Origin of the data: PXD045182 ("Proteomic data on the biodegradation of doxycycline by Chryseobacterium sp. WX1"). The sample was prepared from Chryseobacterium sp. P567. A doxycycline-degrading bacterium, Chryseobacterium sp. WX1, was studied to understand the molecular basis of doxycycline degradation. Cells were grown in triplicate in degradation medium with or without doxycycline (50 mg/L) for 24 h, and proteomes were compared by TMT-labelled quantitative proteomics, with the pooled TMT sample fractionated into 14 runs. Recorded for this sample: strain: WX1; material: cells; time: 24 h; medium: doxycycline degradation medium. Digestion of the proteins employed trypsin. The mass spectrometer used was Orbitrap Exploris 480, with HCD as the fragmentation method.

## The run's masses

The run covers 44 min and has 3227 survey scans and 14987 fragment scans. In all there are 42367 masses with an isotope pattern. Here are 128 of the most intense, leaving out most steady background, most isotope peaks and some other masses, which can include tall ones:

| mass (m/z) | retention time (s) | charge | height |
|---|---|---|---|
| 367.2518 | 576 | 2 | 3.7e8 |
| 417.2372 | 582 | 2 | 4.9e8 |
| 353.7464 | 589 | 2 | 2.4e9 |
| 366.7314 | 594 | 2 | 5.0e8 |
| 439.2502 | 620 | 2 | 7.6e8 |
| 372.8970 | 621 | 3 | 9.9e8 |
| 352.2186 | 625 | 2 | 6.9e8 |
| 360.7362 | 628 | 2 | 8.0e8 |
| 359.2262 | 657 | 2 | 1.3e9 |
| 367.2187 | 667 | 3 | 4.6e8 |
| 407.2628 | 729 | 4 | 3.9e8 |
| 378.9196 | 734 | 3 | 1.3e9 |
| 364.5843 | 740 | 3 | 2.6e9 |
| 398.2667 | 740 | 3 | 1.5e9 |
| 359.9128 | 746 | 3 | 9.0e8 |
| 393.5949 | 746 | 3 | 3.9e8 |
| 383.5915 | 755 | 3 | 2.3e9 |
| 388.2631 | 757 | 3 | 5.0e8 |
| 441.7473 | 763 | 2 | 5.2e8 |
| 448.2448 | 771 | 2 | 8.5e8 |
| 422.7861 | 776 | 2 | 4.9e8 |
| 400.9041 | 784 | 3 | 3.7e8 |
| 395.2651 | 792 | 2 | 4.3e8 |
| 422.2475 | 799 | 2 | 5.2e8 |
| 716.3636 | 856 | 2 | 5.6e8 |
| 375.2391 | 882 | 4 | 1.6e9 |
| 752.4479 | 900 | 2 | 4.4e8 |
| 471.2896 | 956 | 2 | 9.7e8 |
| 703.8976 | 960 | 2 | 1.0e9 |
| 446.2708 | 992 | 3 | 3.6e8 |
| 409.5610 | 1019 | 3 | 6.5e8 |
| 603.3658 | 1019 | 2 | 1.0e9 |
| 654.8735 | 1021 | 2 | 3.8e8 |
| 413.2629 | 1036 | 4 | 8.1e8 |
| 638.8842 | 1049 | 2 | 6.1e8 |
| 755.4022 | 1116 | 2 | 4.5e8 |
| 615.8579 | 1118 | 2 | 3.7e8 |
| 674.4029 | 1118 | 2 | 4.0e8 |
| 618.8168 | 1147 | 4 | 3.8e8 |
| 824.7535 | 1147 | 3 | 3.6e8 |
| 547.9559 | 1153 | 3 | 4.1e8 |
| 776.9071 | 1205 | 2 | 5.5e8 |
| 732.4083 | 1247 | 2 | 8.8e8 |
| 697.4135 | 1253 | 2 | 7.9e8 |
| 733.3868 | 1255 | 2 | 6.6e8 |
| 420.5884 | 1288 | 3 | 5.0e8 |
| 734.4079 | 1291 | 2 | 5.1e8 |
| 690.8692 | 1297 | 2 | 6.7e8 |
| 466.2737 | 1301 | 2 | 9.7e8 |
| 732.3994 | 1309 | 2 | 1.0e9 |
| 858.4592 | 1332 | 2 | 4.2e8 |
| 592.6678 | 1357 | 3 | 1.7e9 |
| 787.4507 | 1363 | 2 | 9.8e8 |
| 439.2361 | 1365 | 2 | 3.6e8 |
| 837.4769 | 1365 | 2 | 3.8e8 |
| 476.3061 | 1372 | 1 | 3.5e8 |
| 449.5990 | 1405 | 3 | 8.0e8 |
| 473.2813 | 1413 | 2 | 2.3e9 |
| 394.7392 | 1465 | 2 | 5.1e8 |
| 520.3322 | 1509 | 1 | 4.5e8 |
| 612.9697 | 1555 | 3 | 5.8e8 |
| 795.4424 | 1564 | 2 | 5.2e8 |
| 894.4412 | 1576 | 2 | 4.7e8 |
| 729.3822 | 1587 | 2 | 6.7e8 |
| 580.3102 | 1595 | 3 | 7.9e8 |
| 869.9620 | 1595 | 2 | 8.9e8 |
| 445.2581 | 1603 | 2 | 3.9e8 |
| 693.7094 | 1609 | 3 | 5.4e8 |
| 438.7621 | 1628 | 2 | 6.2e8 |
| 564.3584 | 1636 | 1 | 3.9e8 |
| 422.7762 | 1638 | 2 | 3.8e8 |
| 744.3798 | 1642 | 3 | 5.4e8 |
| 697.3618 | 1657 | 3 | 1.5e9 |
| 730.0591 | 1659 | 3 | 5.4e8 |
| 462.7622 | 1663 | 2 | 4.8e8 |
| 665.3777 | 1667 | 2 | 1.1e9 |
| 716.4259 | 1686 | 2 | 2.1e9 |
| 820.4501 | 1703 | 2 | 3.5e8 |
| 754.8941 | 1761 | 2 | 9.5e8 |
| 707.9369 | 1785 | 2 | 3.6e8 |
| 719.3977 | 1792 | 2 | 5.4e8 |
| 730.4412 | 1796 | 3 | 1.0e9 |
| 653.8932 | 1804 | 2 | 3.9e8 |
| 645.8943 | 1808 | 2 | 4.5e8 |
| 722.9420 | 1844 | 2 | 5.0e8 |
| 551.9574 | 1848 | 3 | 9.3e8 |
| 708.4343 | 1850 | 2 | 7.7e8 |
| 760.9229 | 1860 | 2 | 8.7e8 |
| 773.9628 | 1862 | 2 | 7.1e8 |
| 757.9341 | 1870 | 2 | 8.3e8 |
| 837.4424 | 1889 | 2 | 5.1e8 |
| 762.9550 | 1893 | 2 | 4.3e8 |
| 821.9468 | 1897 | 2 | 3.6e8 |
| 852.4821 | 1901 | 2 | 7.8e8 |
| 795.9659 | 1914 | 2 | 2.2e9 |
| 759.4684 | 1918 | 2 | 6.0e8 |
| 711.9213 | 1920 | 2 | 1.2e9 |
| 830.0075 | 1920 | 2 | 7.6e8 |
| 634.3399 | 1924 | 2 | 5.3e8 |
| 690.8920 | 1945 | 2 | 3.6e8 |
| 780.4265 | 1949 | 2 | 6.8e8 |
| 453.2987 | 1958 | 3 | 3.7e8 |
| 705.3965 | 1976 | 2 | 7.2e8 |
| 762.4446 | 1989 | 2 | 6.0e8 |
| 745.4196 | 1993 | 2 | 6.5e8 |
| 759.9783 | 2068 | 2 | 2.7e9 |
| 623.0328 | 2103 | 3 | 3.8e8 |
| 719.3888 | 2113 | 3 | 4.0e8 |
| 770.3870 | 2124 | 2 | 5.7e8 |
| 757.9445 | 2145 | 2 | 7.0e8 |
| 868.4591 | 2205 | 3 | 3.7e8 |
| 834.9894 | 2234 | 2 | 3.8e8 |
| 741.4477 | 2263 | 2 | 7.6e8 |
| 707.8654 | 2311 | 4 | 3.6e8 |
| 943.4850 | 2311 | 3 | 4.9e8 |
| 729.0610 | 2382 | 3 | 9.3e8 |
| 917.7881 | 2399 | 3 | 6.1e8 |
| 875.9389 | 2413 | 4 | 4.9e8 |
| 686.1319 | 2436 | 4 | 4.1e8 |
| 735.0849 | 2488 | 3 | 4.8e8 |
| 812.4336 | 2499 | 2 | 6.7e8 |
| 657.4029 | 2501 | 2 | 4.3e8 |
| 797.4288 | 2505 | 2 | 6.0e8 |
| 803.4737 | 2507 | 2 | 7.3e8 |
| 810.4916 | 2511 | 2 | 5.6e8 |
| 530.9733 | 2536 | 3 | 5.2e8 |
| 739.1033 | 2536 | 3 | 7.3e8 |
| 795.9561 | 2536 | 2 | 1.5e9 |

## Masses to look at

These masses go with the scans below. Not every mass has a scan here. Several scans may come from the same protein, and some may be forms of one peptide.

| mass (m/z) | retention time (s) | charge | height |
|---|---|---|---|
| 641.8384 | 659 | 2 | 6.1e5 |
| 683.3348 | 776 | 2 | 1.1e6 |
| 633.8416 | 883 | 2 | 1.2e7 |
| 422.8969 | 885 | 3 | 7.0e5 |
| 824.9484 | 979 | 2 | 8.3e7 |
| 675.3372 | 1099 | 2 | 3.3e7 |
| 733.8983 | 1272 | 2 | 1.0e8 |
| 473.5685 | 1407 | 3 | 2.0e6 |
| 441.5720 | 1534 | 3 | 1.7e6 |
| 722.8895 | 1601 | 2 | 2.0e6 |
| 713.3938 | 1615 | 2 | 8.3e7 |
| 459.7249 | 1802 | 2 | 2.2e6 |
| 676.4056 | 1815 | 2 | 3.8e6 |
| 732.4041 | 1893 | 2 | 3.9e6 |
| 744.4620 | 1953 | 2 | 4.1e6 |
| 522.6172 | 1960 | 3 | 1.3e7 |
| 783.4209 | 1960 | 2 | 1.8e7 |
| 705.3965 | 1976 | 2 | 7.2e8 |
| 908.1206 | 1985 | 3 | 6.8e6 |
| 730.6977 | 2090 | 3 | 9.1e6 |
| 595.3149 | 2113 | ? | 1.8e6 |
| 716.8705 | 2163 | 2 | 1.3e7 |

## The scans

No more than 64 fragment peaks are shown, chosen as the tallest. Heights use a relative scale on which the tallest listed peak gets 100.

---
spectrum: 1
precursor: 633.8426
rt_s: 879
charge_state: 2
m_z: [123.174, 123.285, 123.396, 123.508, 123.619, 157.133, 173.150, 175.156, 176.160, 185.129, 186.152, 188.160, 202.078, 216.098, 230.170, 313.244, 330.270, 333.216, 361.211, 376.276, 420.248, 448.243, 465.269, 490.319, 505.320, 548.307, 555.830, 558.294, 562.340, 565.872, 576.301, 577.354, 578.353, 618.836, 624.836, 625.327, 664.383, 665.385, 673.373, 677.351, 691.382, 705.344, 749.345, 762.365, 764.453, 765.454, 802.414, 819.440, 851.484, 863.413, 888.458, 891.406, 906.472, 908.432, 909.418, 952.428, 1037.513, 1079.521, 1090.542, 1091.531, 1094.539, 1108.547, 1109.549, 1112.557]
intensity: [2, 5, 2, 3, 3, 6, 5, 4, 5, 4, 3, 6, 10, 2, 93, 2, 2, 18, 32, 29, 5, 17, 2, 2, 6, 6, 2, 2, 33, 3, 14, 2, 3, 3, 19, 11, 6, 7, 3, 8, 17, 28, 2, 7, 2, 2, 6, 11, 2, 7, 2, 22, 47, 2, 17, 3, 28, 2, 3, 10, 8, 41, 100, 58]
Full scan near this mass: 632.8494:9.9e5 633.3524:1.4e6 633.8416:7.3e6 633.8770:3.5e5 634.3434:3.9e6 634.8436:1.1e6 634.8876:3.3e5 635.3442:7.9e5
Fragment annotation:
216.098: internal-SQ
230.170: whole tag
333.216: a1
361.211: b1
376.276: y1
420.248: a2
448.243: b2
505.320: y2
548.307: a3
558.294: b3-H2O
562.340: y3
576.301: b3
624.836: p-H2O²⁺
625.327: p-NH3²⁺
673.373: y4-H2O
677.351: a4
691.382: y4
705.344: b4
762.365: b5
802.414: y5-NH3
819.440: y5
863.413: a6
888.458: y6-H2O
891.406: b6
906.472: y6
Ranked matches:
* [TMT6plex]-MSQEGEK[TMT6plex]	0.99

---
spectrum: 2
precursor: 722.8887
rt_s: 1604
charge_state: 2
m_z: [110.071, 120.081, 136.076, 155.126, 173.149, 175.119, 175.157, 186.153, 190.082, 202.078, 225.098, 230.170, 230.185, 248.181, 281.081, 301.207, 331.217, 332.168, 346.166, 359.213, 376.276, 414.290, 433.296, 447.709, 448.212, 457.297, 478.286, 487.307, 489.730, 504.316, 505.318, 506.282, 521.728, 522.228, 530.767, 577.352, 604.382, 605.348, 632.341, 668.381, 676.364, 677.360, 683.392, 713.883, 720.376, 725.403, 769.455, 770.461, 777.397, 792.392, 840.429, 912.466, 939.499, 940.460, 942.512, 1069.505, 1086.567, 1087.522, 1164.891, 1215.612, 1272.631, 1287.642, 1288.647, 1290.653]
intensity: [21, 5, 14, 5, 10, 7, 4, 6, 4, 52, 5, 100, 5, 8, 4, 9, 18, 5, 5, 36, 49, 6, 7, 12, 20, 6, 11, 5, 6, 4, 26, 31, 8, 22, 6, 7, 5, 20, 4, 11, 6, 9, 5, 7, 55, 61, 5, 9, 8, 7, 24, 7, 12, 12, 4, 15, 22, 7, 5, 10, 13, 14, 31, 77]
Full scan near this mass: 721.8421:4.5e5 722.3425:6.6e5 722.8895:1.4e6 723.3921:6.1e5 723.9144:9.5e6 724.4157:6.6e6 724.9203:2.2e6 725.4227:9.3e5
Fragment annotation:
120.081: imm(F)
136.076: imm(Y)
230.170: whole tag
331.217: a1
359.213: b1
376.276: y1
478.286: a2
487.307: y2-H2O
505.318: y2
506.282: b2
577.352: a3
605.348: b3
668.381: y3
713.883: p-H2O²⁺
720.376: b4
725.403: y4
777.397: b5
840.429: y5
912.466: a6
939.499: y6
940.460: b6
1069.505: b7
1086.567: y7
Ranked matches:
* [TMT6plex]-EFVDGYEK[TMT6plex]	0.99

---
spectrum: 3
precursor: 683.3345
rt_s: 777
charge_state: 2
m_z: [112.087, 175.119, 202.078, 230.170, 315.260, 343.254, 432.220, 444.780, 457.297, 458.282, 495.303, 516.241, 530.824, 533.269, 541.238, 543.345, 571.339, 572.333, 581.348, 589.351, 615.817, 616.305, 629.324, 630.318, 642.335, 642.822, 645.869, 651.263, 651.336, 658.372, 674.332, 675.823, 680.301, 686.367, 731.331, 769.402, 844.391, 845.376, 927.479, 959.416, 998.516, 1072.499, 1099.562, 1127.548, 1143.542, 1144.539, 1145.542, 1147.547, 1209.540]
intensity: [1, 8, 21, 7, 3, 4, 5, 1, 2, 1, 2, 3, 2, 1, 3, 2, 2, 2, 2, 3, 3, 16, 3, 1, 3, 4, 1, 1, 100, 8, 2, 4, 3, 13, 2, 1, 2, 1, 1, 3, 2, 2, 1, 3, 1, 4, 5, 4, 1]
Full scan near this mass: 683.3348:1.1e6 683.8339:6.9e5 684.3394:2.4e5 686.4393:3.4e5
Fragment annotation:
112.087: imm(R-NH3)
175.119: y1
230.170: whole tag
315.260: a1
343.254: b1
432.220: y4
457.297: b2
516.241: y5-NH3
533.269: y5
543.345: a3
571.339: b3
616.305: y6-CH4SO
651.336: p-CH4SO²⁺
658.372: a4
674.332: p-H2O²⁺
680.301: y6
686.367: b4
731.331: y7-CH4SO
769.402: b5-CH4SO
845.376: y8-CH4SO
927.479: b7-CH4SO
959.416: y9-CH4SO
998.516: b8-CH4SO
1127.548: b9-CH4SO
Ranked matches:
* [TMT6plex]-LNNN[Deamidated]M[Oxidation]TGAER	0.90
* [TMT6plex]-LNN[Deamidated]NM[Oxidation]TGAER	0.05
Too few site-determining ions to place the modification firmly.

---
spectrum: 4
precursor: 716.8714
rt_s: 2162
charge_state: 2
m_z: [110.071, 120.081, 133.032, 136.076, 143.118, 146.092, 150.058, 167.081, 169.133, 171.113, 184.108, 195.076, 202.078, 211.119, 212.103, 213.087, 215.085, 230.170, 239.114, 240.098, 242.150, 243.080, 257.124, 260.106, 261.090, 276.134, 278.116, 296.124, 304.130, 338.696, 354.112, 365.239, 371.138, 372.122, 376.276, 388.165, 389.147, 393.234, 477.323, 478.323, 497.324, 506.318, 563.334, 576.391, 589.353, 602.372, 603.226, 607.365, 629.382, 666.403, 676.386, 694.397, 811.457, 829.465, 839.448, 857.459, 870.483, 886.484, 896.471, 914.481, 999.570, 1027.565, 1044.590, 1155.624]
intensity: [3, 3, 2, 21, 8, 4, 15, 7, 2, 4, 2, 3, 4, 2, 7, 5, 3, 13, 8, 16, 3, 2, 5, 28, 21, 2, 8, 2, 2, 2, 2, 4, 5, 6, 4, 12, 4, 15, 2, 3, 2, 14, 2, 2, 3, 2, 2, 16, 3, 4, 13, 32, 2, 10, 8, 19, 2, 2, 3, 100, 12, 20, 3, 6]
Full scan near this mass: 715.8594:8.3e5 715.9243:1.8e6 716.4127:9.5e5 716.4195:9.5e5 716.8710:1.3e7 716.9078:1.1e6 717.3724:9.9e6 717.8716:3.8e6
Fragment annotation:
136.076: imm(Y)
143.118: internal-GI-CO
150.058: y1
171.113: internal-GI
230.170: whole tag
242.150: internal-IQ
257.124: internal-QQ
260.106: y2-H2O
261.090: y2-NH3
278.116: y2
365.239: a1
388.165: y3-H2O
389.147: y3-NH3
393.234: b1
478.323: a2
506.318: b2
589.353: b3-H2O
607.365: b3
666.403: a4
676.386: b4-H2O
694.397: b4
829.465: a5
839.448: b5-H2O
857.459: b5
886.484: a6
896.471: b6-H2O
914.481: b6
999.570: a7
1027.565: b7
1155.624: b8
Ranked matches:
* [TMT6plex]-YLTSYGIQQM	0.99

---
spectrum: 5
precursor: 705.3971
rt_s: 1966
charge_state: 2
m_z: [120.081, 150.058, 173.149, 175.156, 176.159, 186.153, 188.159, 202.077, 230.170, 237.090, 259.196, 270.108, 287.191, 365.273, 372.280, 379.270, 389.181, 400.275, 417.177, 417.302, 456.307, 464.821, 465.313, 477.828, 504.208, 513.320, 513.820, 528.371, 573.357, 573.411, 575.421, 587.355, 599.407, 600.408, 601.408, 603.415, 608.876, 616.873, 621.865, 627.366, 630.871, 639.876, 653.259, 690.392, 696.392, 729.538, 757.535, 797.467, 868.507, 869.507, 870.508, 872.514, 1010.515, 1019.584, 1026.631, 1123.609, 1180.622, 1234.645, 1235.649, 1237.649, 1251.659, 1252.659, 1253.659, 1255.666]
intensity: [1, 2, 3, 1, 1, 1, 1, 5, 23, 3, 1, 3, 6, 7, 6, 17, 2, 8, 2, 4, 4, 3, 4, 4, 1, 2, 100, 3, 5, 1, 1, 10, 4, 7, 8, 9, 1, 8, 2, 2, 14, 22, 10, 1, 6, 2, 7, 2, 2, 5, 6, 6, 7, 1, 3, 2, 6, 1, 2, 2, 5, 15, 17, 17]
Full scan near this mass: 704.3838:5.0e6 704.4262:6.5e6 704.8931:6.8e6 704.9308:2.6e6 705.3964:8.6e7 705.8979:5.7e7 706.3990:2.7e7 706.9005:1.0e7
Fragment annotation:
120.081: imm(F)
150.058: y1
230.170: whole tag
237.090: y2
259.196: a1
270.108: internal-PGD
287.191: b1
372.280: a2
400.275: b2
417.177: internal-PGDF
456.307: b5²⁺
504.208: internal-PGDFS
513.820: b6²⁺
587.355: b7²⁺
621.865: b8-H2O²⁺
627.366: internal-K[TMT6plex]PGD
630.871: b8²⁺
653.259: y6
696.392: p-H2O²⁺
729.538: a3
757.535: b3
1010.515: y7
1026.631: b6
1123.609: y8
Ranked matches:
* [TMT6plex]-GIK[TMT6plex]PGDFSM	0.99

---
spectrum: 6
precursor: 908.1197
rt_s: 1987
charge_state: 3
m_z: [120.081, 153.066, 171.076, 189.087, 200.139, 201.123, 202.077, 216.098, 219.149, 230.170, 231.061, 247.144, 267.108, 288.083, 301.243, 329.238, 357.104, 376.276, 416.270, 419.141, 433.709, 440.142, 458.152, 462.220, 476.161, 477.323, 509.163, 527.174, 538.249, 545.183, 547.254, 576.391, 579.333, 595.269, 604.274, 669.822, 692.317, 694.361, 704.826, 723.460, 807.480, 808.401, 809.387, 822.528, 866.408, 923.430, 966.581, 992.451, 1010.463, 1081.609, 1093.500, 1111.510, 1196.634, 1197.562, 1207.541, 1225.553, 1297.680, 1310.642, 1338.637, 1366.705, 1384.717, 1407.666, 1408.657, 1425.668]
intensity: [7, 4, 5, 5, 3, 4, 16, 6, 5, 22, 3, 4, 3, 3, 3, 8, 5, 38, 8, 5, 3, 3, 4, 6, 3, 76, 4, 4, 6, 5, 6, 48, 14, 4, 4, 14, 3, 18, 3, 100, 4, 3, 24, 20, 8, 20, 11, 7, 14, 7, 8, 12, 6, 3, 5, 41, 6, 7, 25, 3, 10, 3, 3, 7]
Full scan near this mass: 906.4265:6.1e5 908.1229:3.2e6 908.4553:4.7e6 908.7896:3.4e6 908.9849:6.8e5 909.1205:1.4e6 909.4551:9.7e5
Fragment annotation:
120.081: imm(F)
171.076: internal-ST-H2O
189.087: internal-ST
201.123: internal-IS
216.098: internal-TN
219.149: internal-VF-CO
230.170: whole tag
231.061: internal-N[Deamidated]D
247.144: internal-VF
288.083: internal-N[Deamidated]DG
301.243: a1
329.238: b1
376.276: y1
416.270: b2
419.141: internal-STDD
477.323: y2
576.391: y3
579.333: b3
694.361: b4
723.460: y4
809.387: b5
822.528: y5
866.408: b6
923.430: b7
966.581: y7
992.451: b8-H2O
1010.463: b8
1081.609: y8
1093.500: b9-H2O
1111.510: b9
1196.634: y9
1197.562: y21²⁺
1207.541: b10-H2O
1225.553: b10
1297.680: y10
1310.642: a11
1338.637: b11
1366.705: y11-H2O
1384.717: y11
1407.666: b12-H2O
1425.668: b12
Ranked matches:
* [TMT6plex]-VSYN[Deamidated]DGGSTNISTDDGSVFVTK[TMT6plex]	0.99

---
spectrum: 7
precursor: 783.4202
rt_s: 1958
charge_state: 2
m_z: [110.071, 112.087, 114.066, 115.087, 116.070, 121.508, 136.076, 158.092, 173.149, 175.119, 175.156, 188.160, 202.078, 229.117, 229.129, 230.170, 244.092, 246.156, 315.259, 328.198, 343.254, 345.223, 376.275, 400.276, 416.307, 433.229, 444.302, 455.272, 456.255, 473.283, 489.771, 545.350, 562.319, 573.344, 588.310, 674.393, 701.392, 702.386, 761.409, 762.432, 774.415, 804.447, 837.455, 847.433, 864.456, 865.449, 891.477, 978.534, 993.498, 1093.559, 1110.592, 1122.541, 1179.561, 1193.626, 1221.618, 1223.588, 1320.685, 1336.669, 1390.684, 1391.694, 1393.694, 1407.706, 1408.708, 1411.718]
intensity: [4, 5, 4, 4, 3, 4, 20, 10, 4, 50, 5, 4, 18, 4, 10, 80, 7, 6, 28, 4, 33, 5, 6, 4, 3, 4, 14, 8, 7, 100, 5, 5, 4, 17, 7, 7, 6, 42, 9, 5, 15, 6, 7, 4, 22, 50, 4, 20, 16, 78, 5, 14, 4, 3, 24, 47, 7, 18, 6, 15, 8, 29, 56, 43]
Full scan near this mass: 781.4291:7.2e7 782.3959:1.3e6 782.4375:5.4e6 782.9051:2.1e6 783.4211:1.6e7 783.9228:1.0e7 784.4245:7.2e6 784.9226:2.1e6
Fragment annotation:
112.087: imm(R-NH3)
136.076: imm(Y)
158.092: y1-NH3
175.119: y1
229.117: internal-LD
229.129: y2-NH3
230.170: whole tag
244.092: internal-DQ
246.156: y2
315.259: a1
328.198: y3-NH3
343.254: b1
345.223: y3
416.307: a2
444.302: b2
455.272: y4-H2O
456.255: y4-NH3
473.283: y4
545.350: a3
573.344: b3
588.310: y5
674.393: a4
701.392: y6
702.386: b4
774.415: p-H2O²⁺
837.455: a5
847.433: b5-H2O
864.456: y7
865.449: b5
978.534: b6
993.498: y8
1093.559: b7
1122.541: y9
1193.626: a8
1221.618: b8
1223.588: y10
1320.685: b9
Ranked matches:
* [TMT6plex]-LTEEYLDQVAR	0.99
Further peaks fit a co-eluting peptide: [TMT6plex]-GQFLSPEAMK[TMT6plex]/2 at m/z 783.44, with y1 376.275, b3 562.319, b5 762.432, y5 804.447, y6 891.477

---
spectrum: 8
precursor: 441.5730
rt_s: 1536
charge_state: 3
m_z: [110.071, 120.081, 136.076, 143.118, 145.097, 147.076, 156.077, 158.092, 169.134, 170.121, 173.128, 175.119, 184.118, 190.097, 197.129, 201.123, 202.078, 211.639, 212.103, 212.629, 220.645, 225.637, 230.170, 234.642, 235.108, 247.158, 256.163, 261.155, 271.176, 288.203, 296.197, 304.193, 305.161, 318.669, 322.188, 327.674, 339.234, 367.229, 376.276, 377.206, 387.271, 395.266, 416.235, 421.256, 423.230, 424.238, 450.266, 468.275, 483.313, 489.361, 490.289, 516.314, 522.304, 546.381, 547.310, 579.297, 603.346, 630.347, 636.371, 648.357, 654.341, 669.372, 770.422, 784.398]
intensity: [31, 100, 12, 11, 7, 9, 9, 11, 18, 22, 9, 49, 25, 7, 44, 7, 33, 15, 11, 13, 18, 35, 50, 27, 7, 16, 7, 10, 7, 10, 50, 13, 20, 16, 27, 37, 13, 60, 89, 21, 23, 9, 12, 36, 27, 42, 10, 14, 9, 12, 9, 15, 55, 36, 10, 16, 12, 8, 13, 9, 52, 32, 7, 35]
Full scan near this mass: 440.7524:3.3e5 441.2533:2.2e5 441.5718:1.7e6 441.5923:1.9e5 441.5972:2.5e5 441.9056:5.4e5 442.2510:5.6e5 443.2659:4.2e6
Fragment annotation:
110.071: imm(H)
120.081: imm(F)
158.092: y1-NH3
173.128: internal-TV-CO
175.119: y1
184.118: b1²⁺
201.123: internal-TV
225.637: b2-H2O²⁺
230.170: whole tag
234.642: b2²⁺
261.155: b3-H2O²⁺
305.161: y2-NH3
318.669: b4-H2O²⁺
322.188: y2
327.674: b4²⁺
339.234: a1
367.229: b1
421.256: y3
450.266: b2-H2O
468.275: b2
522.304: y4
654.341: b4
669.372: y5
784.398: y6
Ranked matches:
* [TMT6plex]-HTADFTVFR	0.99

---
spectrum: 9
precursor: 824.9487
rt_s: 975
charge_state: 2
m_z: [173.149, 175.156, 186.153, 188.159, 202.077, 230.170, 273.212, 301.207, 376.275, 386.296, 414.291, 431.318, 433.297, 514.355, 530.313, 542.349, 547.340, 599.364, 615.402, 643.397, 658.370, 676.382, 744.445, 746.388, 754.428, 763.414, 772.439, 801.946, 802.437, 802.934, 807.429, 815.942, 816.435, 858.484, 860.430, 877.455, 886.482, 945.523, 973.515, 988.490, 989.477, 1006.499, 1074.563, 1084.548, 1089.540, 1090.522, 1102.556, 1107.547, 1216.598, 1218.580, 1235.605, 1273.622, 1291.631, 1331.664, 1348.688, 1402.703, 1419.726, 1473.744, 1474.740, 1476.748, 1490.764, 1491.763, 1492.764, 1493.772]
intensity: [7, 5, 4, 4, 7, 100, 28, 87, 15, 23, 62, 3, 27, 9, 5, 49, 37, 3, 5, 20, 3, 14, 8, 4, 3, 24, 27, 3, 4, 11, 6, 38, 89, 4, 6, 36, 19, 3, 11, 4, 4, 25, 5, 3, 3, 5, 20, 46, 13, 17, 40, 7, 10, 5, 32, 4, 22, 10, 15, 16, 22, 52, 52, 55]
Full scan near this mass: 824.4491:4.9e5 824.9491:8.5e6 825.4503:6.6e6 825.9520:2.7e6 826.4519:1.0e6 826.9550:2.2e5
Fragment annotation:
230.170: whole tag
273.212: a1
301.207: b1
376.275: y1
386.296: a2
414.291: b2
433.297: y2
514.355: a3
530.313: y3-NH3
542.349: b3
547.340: y3
615.402: a4
643.397: b4
658.370: y4-H2O
676.382: y4
744.445: a5
746.388: y5-NH3
754.428: b5-H2O
763.414: y5
772.439: b5
815.942: p-H2O²⁺
816.435: p-NH3²⁺
858.484: a6
860.430: y6-NH3
877.455: y6
886.482: b6
945.523: a7
973.515: b7
988.490: y7-H2O
989.477: y7-NH3
1006.499: y7
1074.563: a8
1084.548: b8-H2O
1089.540: y8-H2O
1090.522: y8-NH3
1102.556: b8
1107.547: y8
1216.598: b9
1218.580: y9-NH3
1235.605: y9
1273.622: b10
1331.664: y10-NH3
1348.688: y10
Ranked matches:
* [TMT6plex]-AIQTENSENGK[TMT6plex]	0.99

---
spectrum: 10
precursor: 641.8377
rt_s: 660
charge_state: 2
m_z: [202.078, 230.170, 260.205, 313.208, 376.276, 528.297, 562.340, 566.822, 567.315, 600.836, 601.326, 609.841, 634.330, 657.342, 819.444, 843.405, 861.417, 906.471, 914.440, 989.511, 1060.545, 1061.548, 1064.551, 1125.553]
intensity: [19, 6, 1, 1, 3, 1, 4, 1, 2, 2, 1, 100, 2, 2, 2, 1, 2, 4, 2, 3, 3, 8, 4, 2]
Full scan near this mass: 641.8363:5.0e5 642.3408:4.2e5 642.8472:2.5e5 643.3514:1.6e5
Against scan 1, the neutral mass is about 15.99 Da heavier. Recurring here: scan 1's y1, y3, y5 and y6.
Fragment annotation:
230.170: whole tag
376.276: y1
528.297: b3-CH4SO
562.340: y3
609.841: p-CH4SO²⁺
657.342: b4-CH4SO
819.444: y5
843.405: b6-CH4SO
906.471: y6
Ranked matches:
* [TMT6plex]-M[Oxidation]SQEGEK[TMT6plex]	0.90

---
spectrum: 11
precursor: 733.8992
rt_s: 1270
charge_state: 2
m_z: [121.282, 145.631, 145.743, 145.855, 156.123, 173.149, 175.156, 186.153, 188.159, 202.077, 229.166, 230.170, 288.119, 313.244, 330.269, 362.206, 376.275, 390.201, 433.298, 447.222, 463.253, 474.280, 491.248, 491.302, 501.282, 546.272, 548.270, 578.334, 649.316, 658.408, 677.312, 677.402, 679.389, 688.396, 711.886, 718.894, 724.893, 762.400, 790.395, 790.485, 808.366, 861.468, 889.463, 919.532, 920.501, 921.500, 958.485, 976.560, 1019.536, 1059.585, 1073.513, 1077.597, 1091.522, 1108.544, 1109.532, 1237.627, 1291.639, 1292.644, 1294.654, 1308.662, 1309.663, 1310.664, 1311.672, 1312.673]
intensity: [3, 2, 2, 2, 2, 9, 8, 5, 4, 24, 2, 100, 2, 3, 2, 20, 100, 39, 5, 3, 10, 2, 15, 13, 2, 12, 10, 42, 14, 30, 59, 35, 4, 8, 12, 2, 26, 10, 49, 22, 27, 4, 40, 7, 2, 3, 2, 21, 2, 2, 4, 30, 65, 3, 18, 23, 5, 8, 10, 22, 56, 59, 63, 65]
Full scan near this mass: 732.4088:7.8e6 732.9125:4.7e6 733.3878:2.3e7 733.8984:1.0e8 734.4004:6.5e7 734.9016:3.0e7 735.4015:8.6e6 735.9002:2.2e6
Fragment annotation:
230.170: whole tag
288.119: internal-TGE
362.206: a1
376.275: y1
390.201: b1
463.253: a2
474.280: y2-NH3
491.248: b2
491.302: y2
548.270: b3
578.334: y3
649.316: a4
677.312: b4
677.402: y4
724.893: p-H2O²⁺
762.400: a5
790.395: b5
790.485: y5
861.468: a6
889.463: b6
919.532: y6
958.485: b7-H2O
1059.585: y8-H2O
1073.513: b8-H2O
1077.597: y8
1091.522: b8
Ranked matches:
* [TMT6plex]-C[Carbamidomethyl]TGEIVSDK[TMT6plex]	0.99

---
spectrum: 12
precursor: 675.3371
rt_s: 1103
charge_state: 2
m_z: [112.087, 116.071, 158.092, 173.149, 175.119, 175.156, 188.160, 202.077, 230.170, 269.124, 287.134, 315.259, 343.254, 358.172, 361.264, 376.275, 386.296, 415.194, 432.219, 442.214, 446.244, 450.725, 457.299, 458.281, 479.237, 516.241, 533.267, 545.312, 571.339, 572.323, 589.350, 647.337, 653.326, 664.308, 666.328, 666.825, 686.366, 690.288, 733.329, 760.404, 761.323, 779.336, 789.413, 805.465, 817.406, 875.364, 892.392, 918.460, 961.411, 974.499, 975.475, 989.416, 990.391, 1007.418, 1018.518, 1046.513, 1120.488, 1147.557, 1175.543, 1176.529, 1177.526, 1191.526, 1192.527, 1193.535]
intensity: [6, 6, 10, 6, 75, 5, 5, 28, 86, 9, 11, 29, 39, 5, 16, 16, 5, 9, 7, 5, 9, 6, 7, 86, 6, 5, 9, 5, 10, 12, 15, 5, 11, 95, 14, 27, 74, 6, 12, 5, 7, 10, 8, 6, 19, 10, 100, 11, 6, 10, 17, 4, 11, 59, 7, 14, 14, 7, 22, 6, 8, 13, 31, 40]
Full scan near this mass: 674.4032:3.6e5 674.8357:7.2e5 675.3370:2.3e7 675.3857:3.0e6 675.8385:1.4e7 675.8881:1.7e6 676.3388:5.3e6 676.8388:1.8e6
Relative to scan 3, the neutral mass is about 15.99 Da lighter. Shared peaks include that scan's b1, b4, y1, y4 and y5. Shifted by that mass: scan 3's y6 to 664.308.
Fragment annotation:
112.087: imm(R-NH3)
158.092: y1-NH3
175.119: y1
230.170: whole tag
287.134: y2-NH3
315.259: a1
343.254: b1
358.172: y3-NH3
415.194: y4-NH3
432.219: y4
458.281: b2
516.241: y5-NH3
533.267: y5
572.323: b3
664.308: y6
666.328: p-H2O²⁺
666.825: p-NH3²⁺
686.366: b4
761.323: y7-NH3
789.413: a5
817.406: b5
875.364: y8-NH3
892.392: y8
918.460: b6
975.475: b7
989.416: y9-H2O
990.391: y9-NH3
1007.418: y9
1018.518: a8
1046.513: b8
Ranked matches:
* [TMT6plex]-LN[Deamidated]NNMTGAER	0.95
* [TMT6plex]-LNNN[Deamidated]MTGAER	0.05
Too few site-determining ions to place the modification firmly.

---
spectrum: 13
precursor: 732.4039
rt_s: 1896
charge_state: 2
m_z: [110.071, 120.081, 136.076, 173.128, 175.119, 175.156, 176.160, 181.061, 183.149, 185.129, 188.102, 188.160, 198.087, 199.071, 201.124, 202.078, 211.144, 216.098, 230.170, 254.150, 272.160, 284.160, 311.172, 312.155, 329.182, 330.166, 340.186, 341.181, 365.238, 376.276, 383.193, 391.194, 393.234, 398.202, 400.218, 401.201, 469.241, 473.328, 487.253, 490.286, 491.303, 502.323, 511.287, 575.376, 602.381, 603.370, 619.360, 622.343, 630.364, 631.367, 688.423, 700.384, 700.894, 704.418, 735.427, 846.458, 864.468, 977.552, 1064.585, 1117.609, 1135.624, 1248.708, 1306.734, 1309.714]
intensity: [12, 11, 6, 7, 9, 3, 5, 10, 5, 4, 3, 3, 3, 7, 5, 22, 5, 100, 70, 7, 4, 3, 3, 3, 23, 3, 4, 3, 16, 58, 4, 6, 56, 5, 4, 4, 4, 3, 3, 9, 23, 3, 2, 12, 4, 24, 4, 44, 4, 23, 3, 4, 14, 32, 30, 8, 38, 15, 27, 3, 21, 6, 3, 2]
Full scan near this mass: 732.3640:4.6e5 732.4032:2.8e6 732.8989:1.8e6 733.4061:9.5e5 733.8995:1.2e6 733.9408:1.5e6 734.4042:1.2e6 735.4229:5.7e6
Fragment annotation:
173.128: internal-SI-CO
185.129: internal-IA
188.102: a2
198.087: b2-H2O
199.071: b2-NH3
201.124: internal-SI
216.098: b2
230.170: whole tag
254.150: internal-IAS-H2O
272.160: internal-IAS
311.172: b3-H2O
312.155: b3-NH3
329.182: b3
330.166: internal-SIE
376.276: y1
383.193: b4-NH3
400.218: b4
401.201: internal-ASIE
469.241: b5-H2O
487.253: b5
491.303: y2
622.343: y3
735.427: y4
846.458: y5-H2O
864.468: y5
977.552: y6
1064.585: y7
1117.609: y8-H2O
1135.624: y8
1248.708: y9
Ranked matches:
* SQIASIEIMDK[TMT6plex]	0.99

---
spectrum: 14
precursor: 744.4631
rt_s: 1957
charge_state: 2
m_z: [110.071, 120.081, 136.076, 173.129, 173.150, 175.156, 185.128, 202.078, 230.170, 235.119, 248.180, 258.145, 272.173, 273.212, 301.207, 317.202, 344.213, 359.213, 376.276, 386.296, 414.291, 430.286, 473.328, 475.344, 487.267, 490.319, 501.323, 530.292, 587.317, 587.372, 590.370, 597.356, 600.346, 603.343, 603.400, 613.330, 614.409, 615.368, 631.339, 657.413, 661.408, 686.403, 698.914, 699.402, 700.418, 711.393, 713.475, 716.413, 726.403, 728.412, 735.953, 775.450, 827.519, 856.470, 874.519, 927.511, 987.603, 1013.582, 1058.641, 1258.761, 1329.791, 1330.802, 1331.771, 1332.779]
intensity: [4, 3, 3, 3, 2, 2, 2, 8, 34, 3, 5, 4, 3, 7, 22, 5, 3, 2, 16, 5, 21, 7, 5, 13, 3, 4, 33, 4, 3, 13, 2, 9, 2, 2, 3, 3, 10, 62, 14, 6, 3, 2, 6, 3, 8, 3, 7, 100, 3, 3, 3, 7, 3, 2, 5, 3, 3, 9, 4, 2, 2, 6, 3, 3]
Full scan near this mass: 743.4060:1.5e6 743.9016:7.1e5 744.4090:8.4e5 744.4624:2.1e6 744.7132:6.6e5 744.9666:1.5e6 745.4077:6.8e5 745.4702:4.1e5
Fragment annotation:
230.170: whole tag
317.202: b1
376.276: y1
430.286: b2
473.328: a3
475.344: y2
501.323: b3
590.370: y3
614.409: b4
661.408: y4
713.475: b5
735.953: p-NH3²⁺
775.450: y5
827.519: b6
874.519: y6
987.603: y7
1013.582: b8
1058.641: y8
Ranked matches:
* [TMT6plex]-SLALVNADVK[TMT6plex]	0.99

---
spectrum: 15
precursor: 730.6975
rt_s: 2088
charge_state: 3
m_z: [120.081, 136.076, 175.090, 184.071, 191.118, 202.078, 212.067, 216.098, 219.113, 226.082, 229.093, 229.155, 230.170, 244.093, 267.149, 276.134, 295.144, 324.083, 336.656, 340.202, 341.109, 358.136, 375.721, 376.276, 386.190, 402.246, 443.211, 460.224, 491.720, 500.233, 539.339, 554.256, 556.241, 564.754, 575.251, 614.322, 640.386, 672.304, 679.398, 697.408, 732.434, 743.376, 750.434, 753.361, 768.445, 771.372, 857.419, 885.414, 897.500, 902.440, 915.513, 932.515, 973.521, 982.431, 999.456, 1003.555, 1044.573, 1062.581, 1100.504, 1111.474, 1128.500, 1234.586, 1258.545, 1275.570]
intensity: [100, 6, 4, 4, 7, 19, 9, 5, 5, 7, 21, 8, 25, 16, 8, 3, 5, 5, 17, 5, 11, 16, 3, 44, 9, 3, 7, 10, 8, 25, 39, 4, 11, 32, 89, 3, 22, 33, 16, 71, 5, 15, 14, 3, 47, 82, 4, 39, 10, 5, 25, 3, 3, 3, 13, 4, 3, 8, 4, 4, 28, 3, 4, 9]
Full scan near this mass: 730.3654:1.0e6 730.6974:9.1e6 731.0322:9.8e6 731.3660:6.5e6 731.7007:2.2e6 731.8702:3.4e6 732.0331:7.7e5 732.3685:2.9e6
Fragment annotation:
120.081: imm(F)
136.076: imm(Y)
191.118: internal-FA-CO
216.098: internal-NE-CO
219.113: internal-FA
226.082: internal-NE-H2O
229.093: internal-NN
230.170: whole tag
244.093: internal-NE
267.149: internal-FF-CO
276.134: internal-FAG
295.144: internal-FF
340.202: y4-H2O²⁺
358.136: internal-NNE
375.721: y5-H2O²⁺
376.276: y1
460.224: b2
539.339: y2
554.256: internal-PVNNE
575.251: b3
640.386: y3
672.304: b4
679.398: y4-H2O
697.408: y4
743.376: a5
750.434: y5-H2O
753.361: b5-H2O
768.445: y5
771.372: b5
857.419: y13-NH3²⁺
885.414: b6
897.500: y6-H2O
915.513: y6
982.431: b7-NH3
999.456: b7
1044.573: y7-H2O
1062.581: y7
1100.504: a8
1111.474: b8-NH3
1128.500: b8
1258.545: b9-NH3
1275.570: b9
Ranked matches:
* [TMT6plex]-DDDPVNNEFFAGTYK[TMT6plex]	0.99

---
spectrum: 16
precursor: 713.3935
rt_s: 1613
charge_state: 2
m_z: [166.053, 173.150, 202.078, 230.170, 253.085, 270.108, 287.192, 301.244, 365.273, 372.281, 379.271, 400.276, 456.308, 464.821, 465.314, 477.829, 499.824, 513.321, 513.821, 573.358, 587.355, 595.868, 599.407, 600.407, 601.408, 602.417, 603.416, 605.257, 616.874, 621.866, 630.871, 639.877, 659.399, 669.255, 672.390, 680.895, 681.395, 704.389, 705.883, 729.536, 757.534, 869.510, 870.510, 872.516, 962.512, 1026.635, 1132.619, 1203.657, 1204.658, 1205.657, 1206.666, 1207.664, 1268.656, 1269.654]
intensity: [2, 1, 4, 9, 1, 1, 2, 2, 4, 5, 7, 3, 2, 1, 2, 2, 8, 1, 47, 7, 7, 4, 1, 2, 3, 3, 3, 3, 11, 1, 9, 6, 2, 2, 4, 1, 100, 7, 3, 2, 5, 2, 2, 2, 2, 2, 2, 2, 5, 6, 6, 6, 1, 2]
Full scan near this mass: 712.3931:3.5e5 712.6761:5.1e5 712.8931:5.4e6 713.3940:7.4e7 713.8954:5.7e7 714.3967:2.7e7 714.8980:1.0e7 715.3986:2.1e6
Relative to scan 5, this peptide measures about 15.99 Da heavier. Recurring here: scan 5's b1, b2, b3, b5²⁺, b6, b6²⁺, b7²⁺ and b8²⁺. Shifted by that mass: that scan's y1 to 166.053, y2 to 253.085, y6 to 669.255.
Fragment annotation:
166.053: y1
230.170: whole tag
253.085: y2
270.108: internal-PGD
287.192: b1
372.281: a2
400.276: b2
456.308: b5²⁺
513.821: b6²⁺
587.355: b7²⁺
605.257: y6-CH4SO
621.866: b8-H2O²⁺
630.871: b8²⁺
669.255: y6
681.395: p-CH4SO²⁺
704.389: p-H2O²⁺
729.536: a3
757.534: b3
962.512: y7-CH4SO
1026.635: b6
Ranked matches:
* [TMT6plex]-GIK[TMT6plex]PGDFSM[Oxidation]	0.99

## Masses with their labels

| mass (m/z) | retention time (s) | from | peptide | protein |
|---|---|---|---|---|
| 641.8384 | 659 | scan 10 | [TMT6plex]-M[Oxidation]SQEGEK[TMT6plex] | Translocation/assembly module TamB (A0A411DQ54) |
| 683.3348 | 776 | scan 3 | [TMT6plex]-LNNN[Deamidated]M[Oxidation]TGAER (site uncertain) | Dipeptidyl-peptidase (A0A411DRR5) |
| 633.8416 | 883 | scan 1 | [TMT6plex]-MSQEGEK[TMT6plex] | Translocation/assembly module TamB (A0A411DQ54) |
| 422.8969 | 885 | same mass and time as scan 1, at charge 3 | [TMT6plex]-MSQEGEK[TMT6plex] | Translocation/assembly module TamB (A0A411DQ54) |
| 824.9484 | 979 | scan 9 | [TMT6plex]-AIQTENSENGK[TMT6plex] | Dipeptidyl-peptidase (A0A411DRR5) |
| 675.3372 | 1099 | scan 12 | [TMT6plex]-LN[Deamidated]NNMTGAER (site uncertain) | Dipeptidyl-peptidase (A0A411DRR5) |
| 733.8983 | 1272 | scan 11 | [TMT6plex]-C[Carbamidomethyl]TGEIVSDK[TMT6plex] | Dipeptidyl-peptidase (A0A411DRR5) |
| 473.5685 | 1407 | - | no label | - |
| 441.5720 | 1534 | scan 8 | [TMT6plex]-HTADFTVFR | Dipeptidyl-peptidase (A0A411DRR5) |
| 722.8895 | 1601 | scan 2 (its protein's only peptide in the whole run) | [TMT6plex]-EFVDGYEK[TMT6plex] | Cytokinin riboside 5'-monophosphate phosphoribohydrolase (A0A0N0IWQ6) (rests on one peptide) |
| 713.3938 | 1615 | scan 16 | [TMT6plex]-GIK[TMT6plex]PGDFSM[Oxidation] | Dipeptidyl-peptidase (A0A411DRR5) |
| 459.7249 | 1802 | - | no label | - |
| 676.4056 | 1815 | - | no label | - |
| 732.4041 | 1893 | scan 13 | SQIASIEIMDK[TMT6plex] | Translocation/assembly module TamB (A0A411DQ54) |
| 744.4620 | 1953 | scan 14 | [TMT6plex]-SLALVNADVK[TMT6plex] | Translocation/assembly module TamB (A0A411DQ54) |
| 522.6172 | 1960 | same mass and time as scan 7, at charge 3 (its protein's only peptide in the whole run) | [TMT6plex]-LTEEYLDQVAR | ATP-binding protein (A0A411DLJ6) (rests on one peptide) |
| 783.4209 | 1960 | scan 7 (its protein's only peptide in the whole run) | [TMT6plex]-LTEEYLDQVAR | ATP-binding protein (A0A411DLJ6) (rests on one peptide) |
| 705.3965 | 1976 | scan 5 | [TMT6plex]-GIK[TMT6plex]PGDFSM | Dipeptidyl-peptidase (A0A411DRR5) |
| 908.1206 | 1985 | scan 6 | [TMT6plex]-VSYN[Deamidated]DGGSTNISTDDGSVFVTK[TMT6plex] | Lipoprotein (A0A411DR75) |
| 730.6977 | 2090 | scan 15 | [TMT6plex]-DDDPVNNEFFAGTYK[TMT6plex] | Lipoprotein (A0A411DR75) |
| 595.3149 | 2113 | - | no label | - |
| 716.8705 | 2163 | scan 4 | [TMT6plex]-YLTSYGIQQM | Dipeptidyl-peptidase (A0A411DRR5) |

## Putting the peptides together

- Scans 1, 10, 13 and 14: 3 peptides of Translocation/assembly module TamB (EU348_15215, A0A411DQ54, Chryseobacterium indologenes). These scans cover residues 180-189, 535-545 and 1404-1410 of its 1596 residues.
- Scans 3, 4, 5, 8, 9, 11, 12 and 16: 6 peptides of Dipeptidyl-peptidase (EU348_18435, A0A411DRR5, Chryseobacterium indologenes). These scans cover residues 68-76, 138-147, 157-167, 217-225, 256-264 and 275-284 of its 734 residues.
- Scans 6 and 15: 2 peptides of Lipoprotein (EU348_17475, A0A411DR75, Chryseobacterium indologenes). These scans cover residues 27-41 and 44-65 of its 131 residues.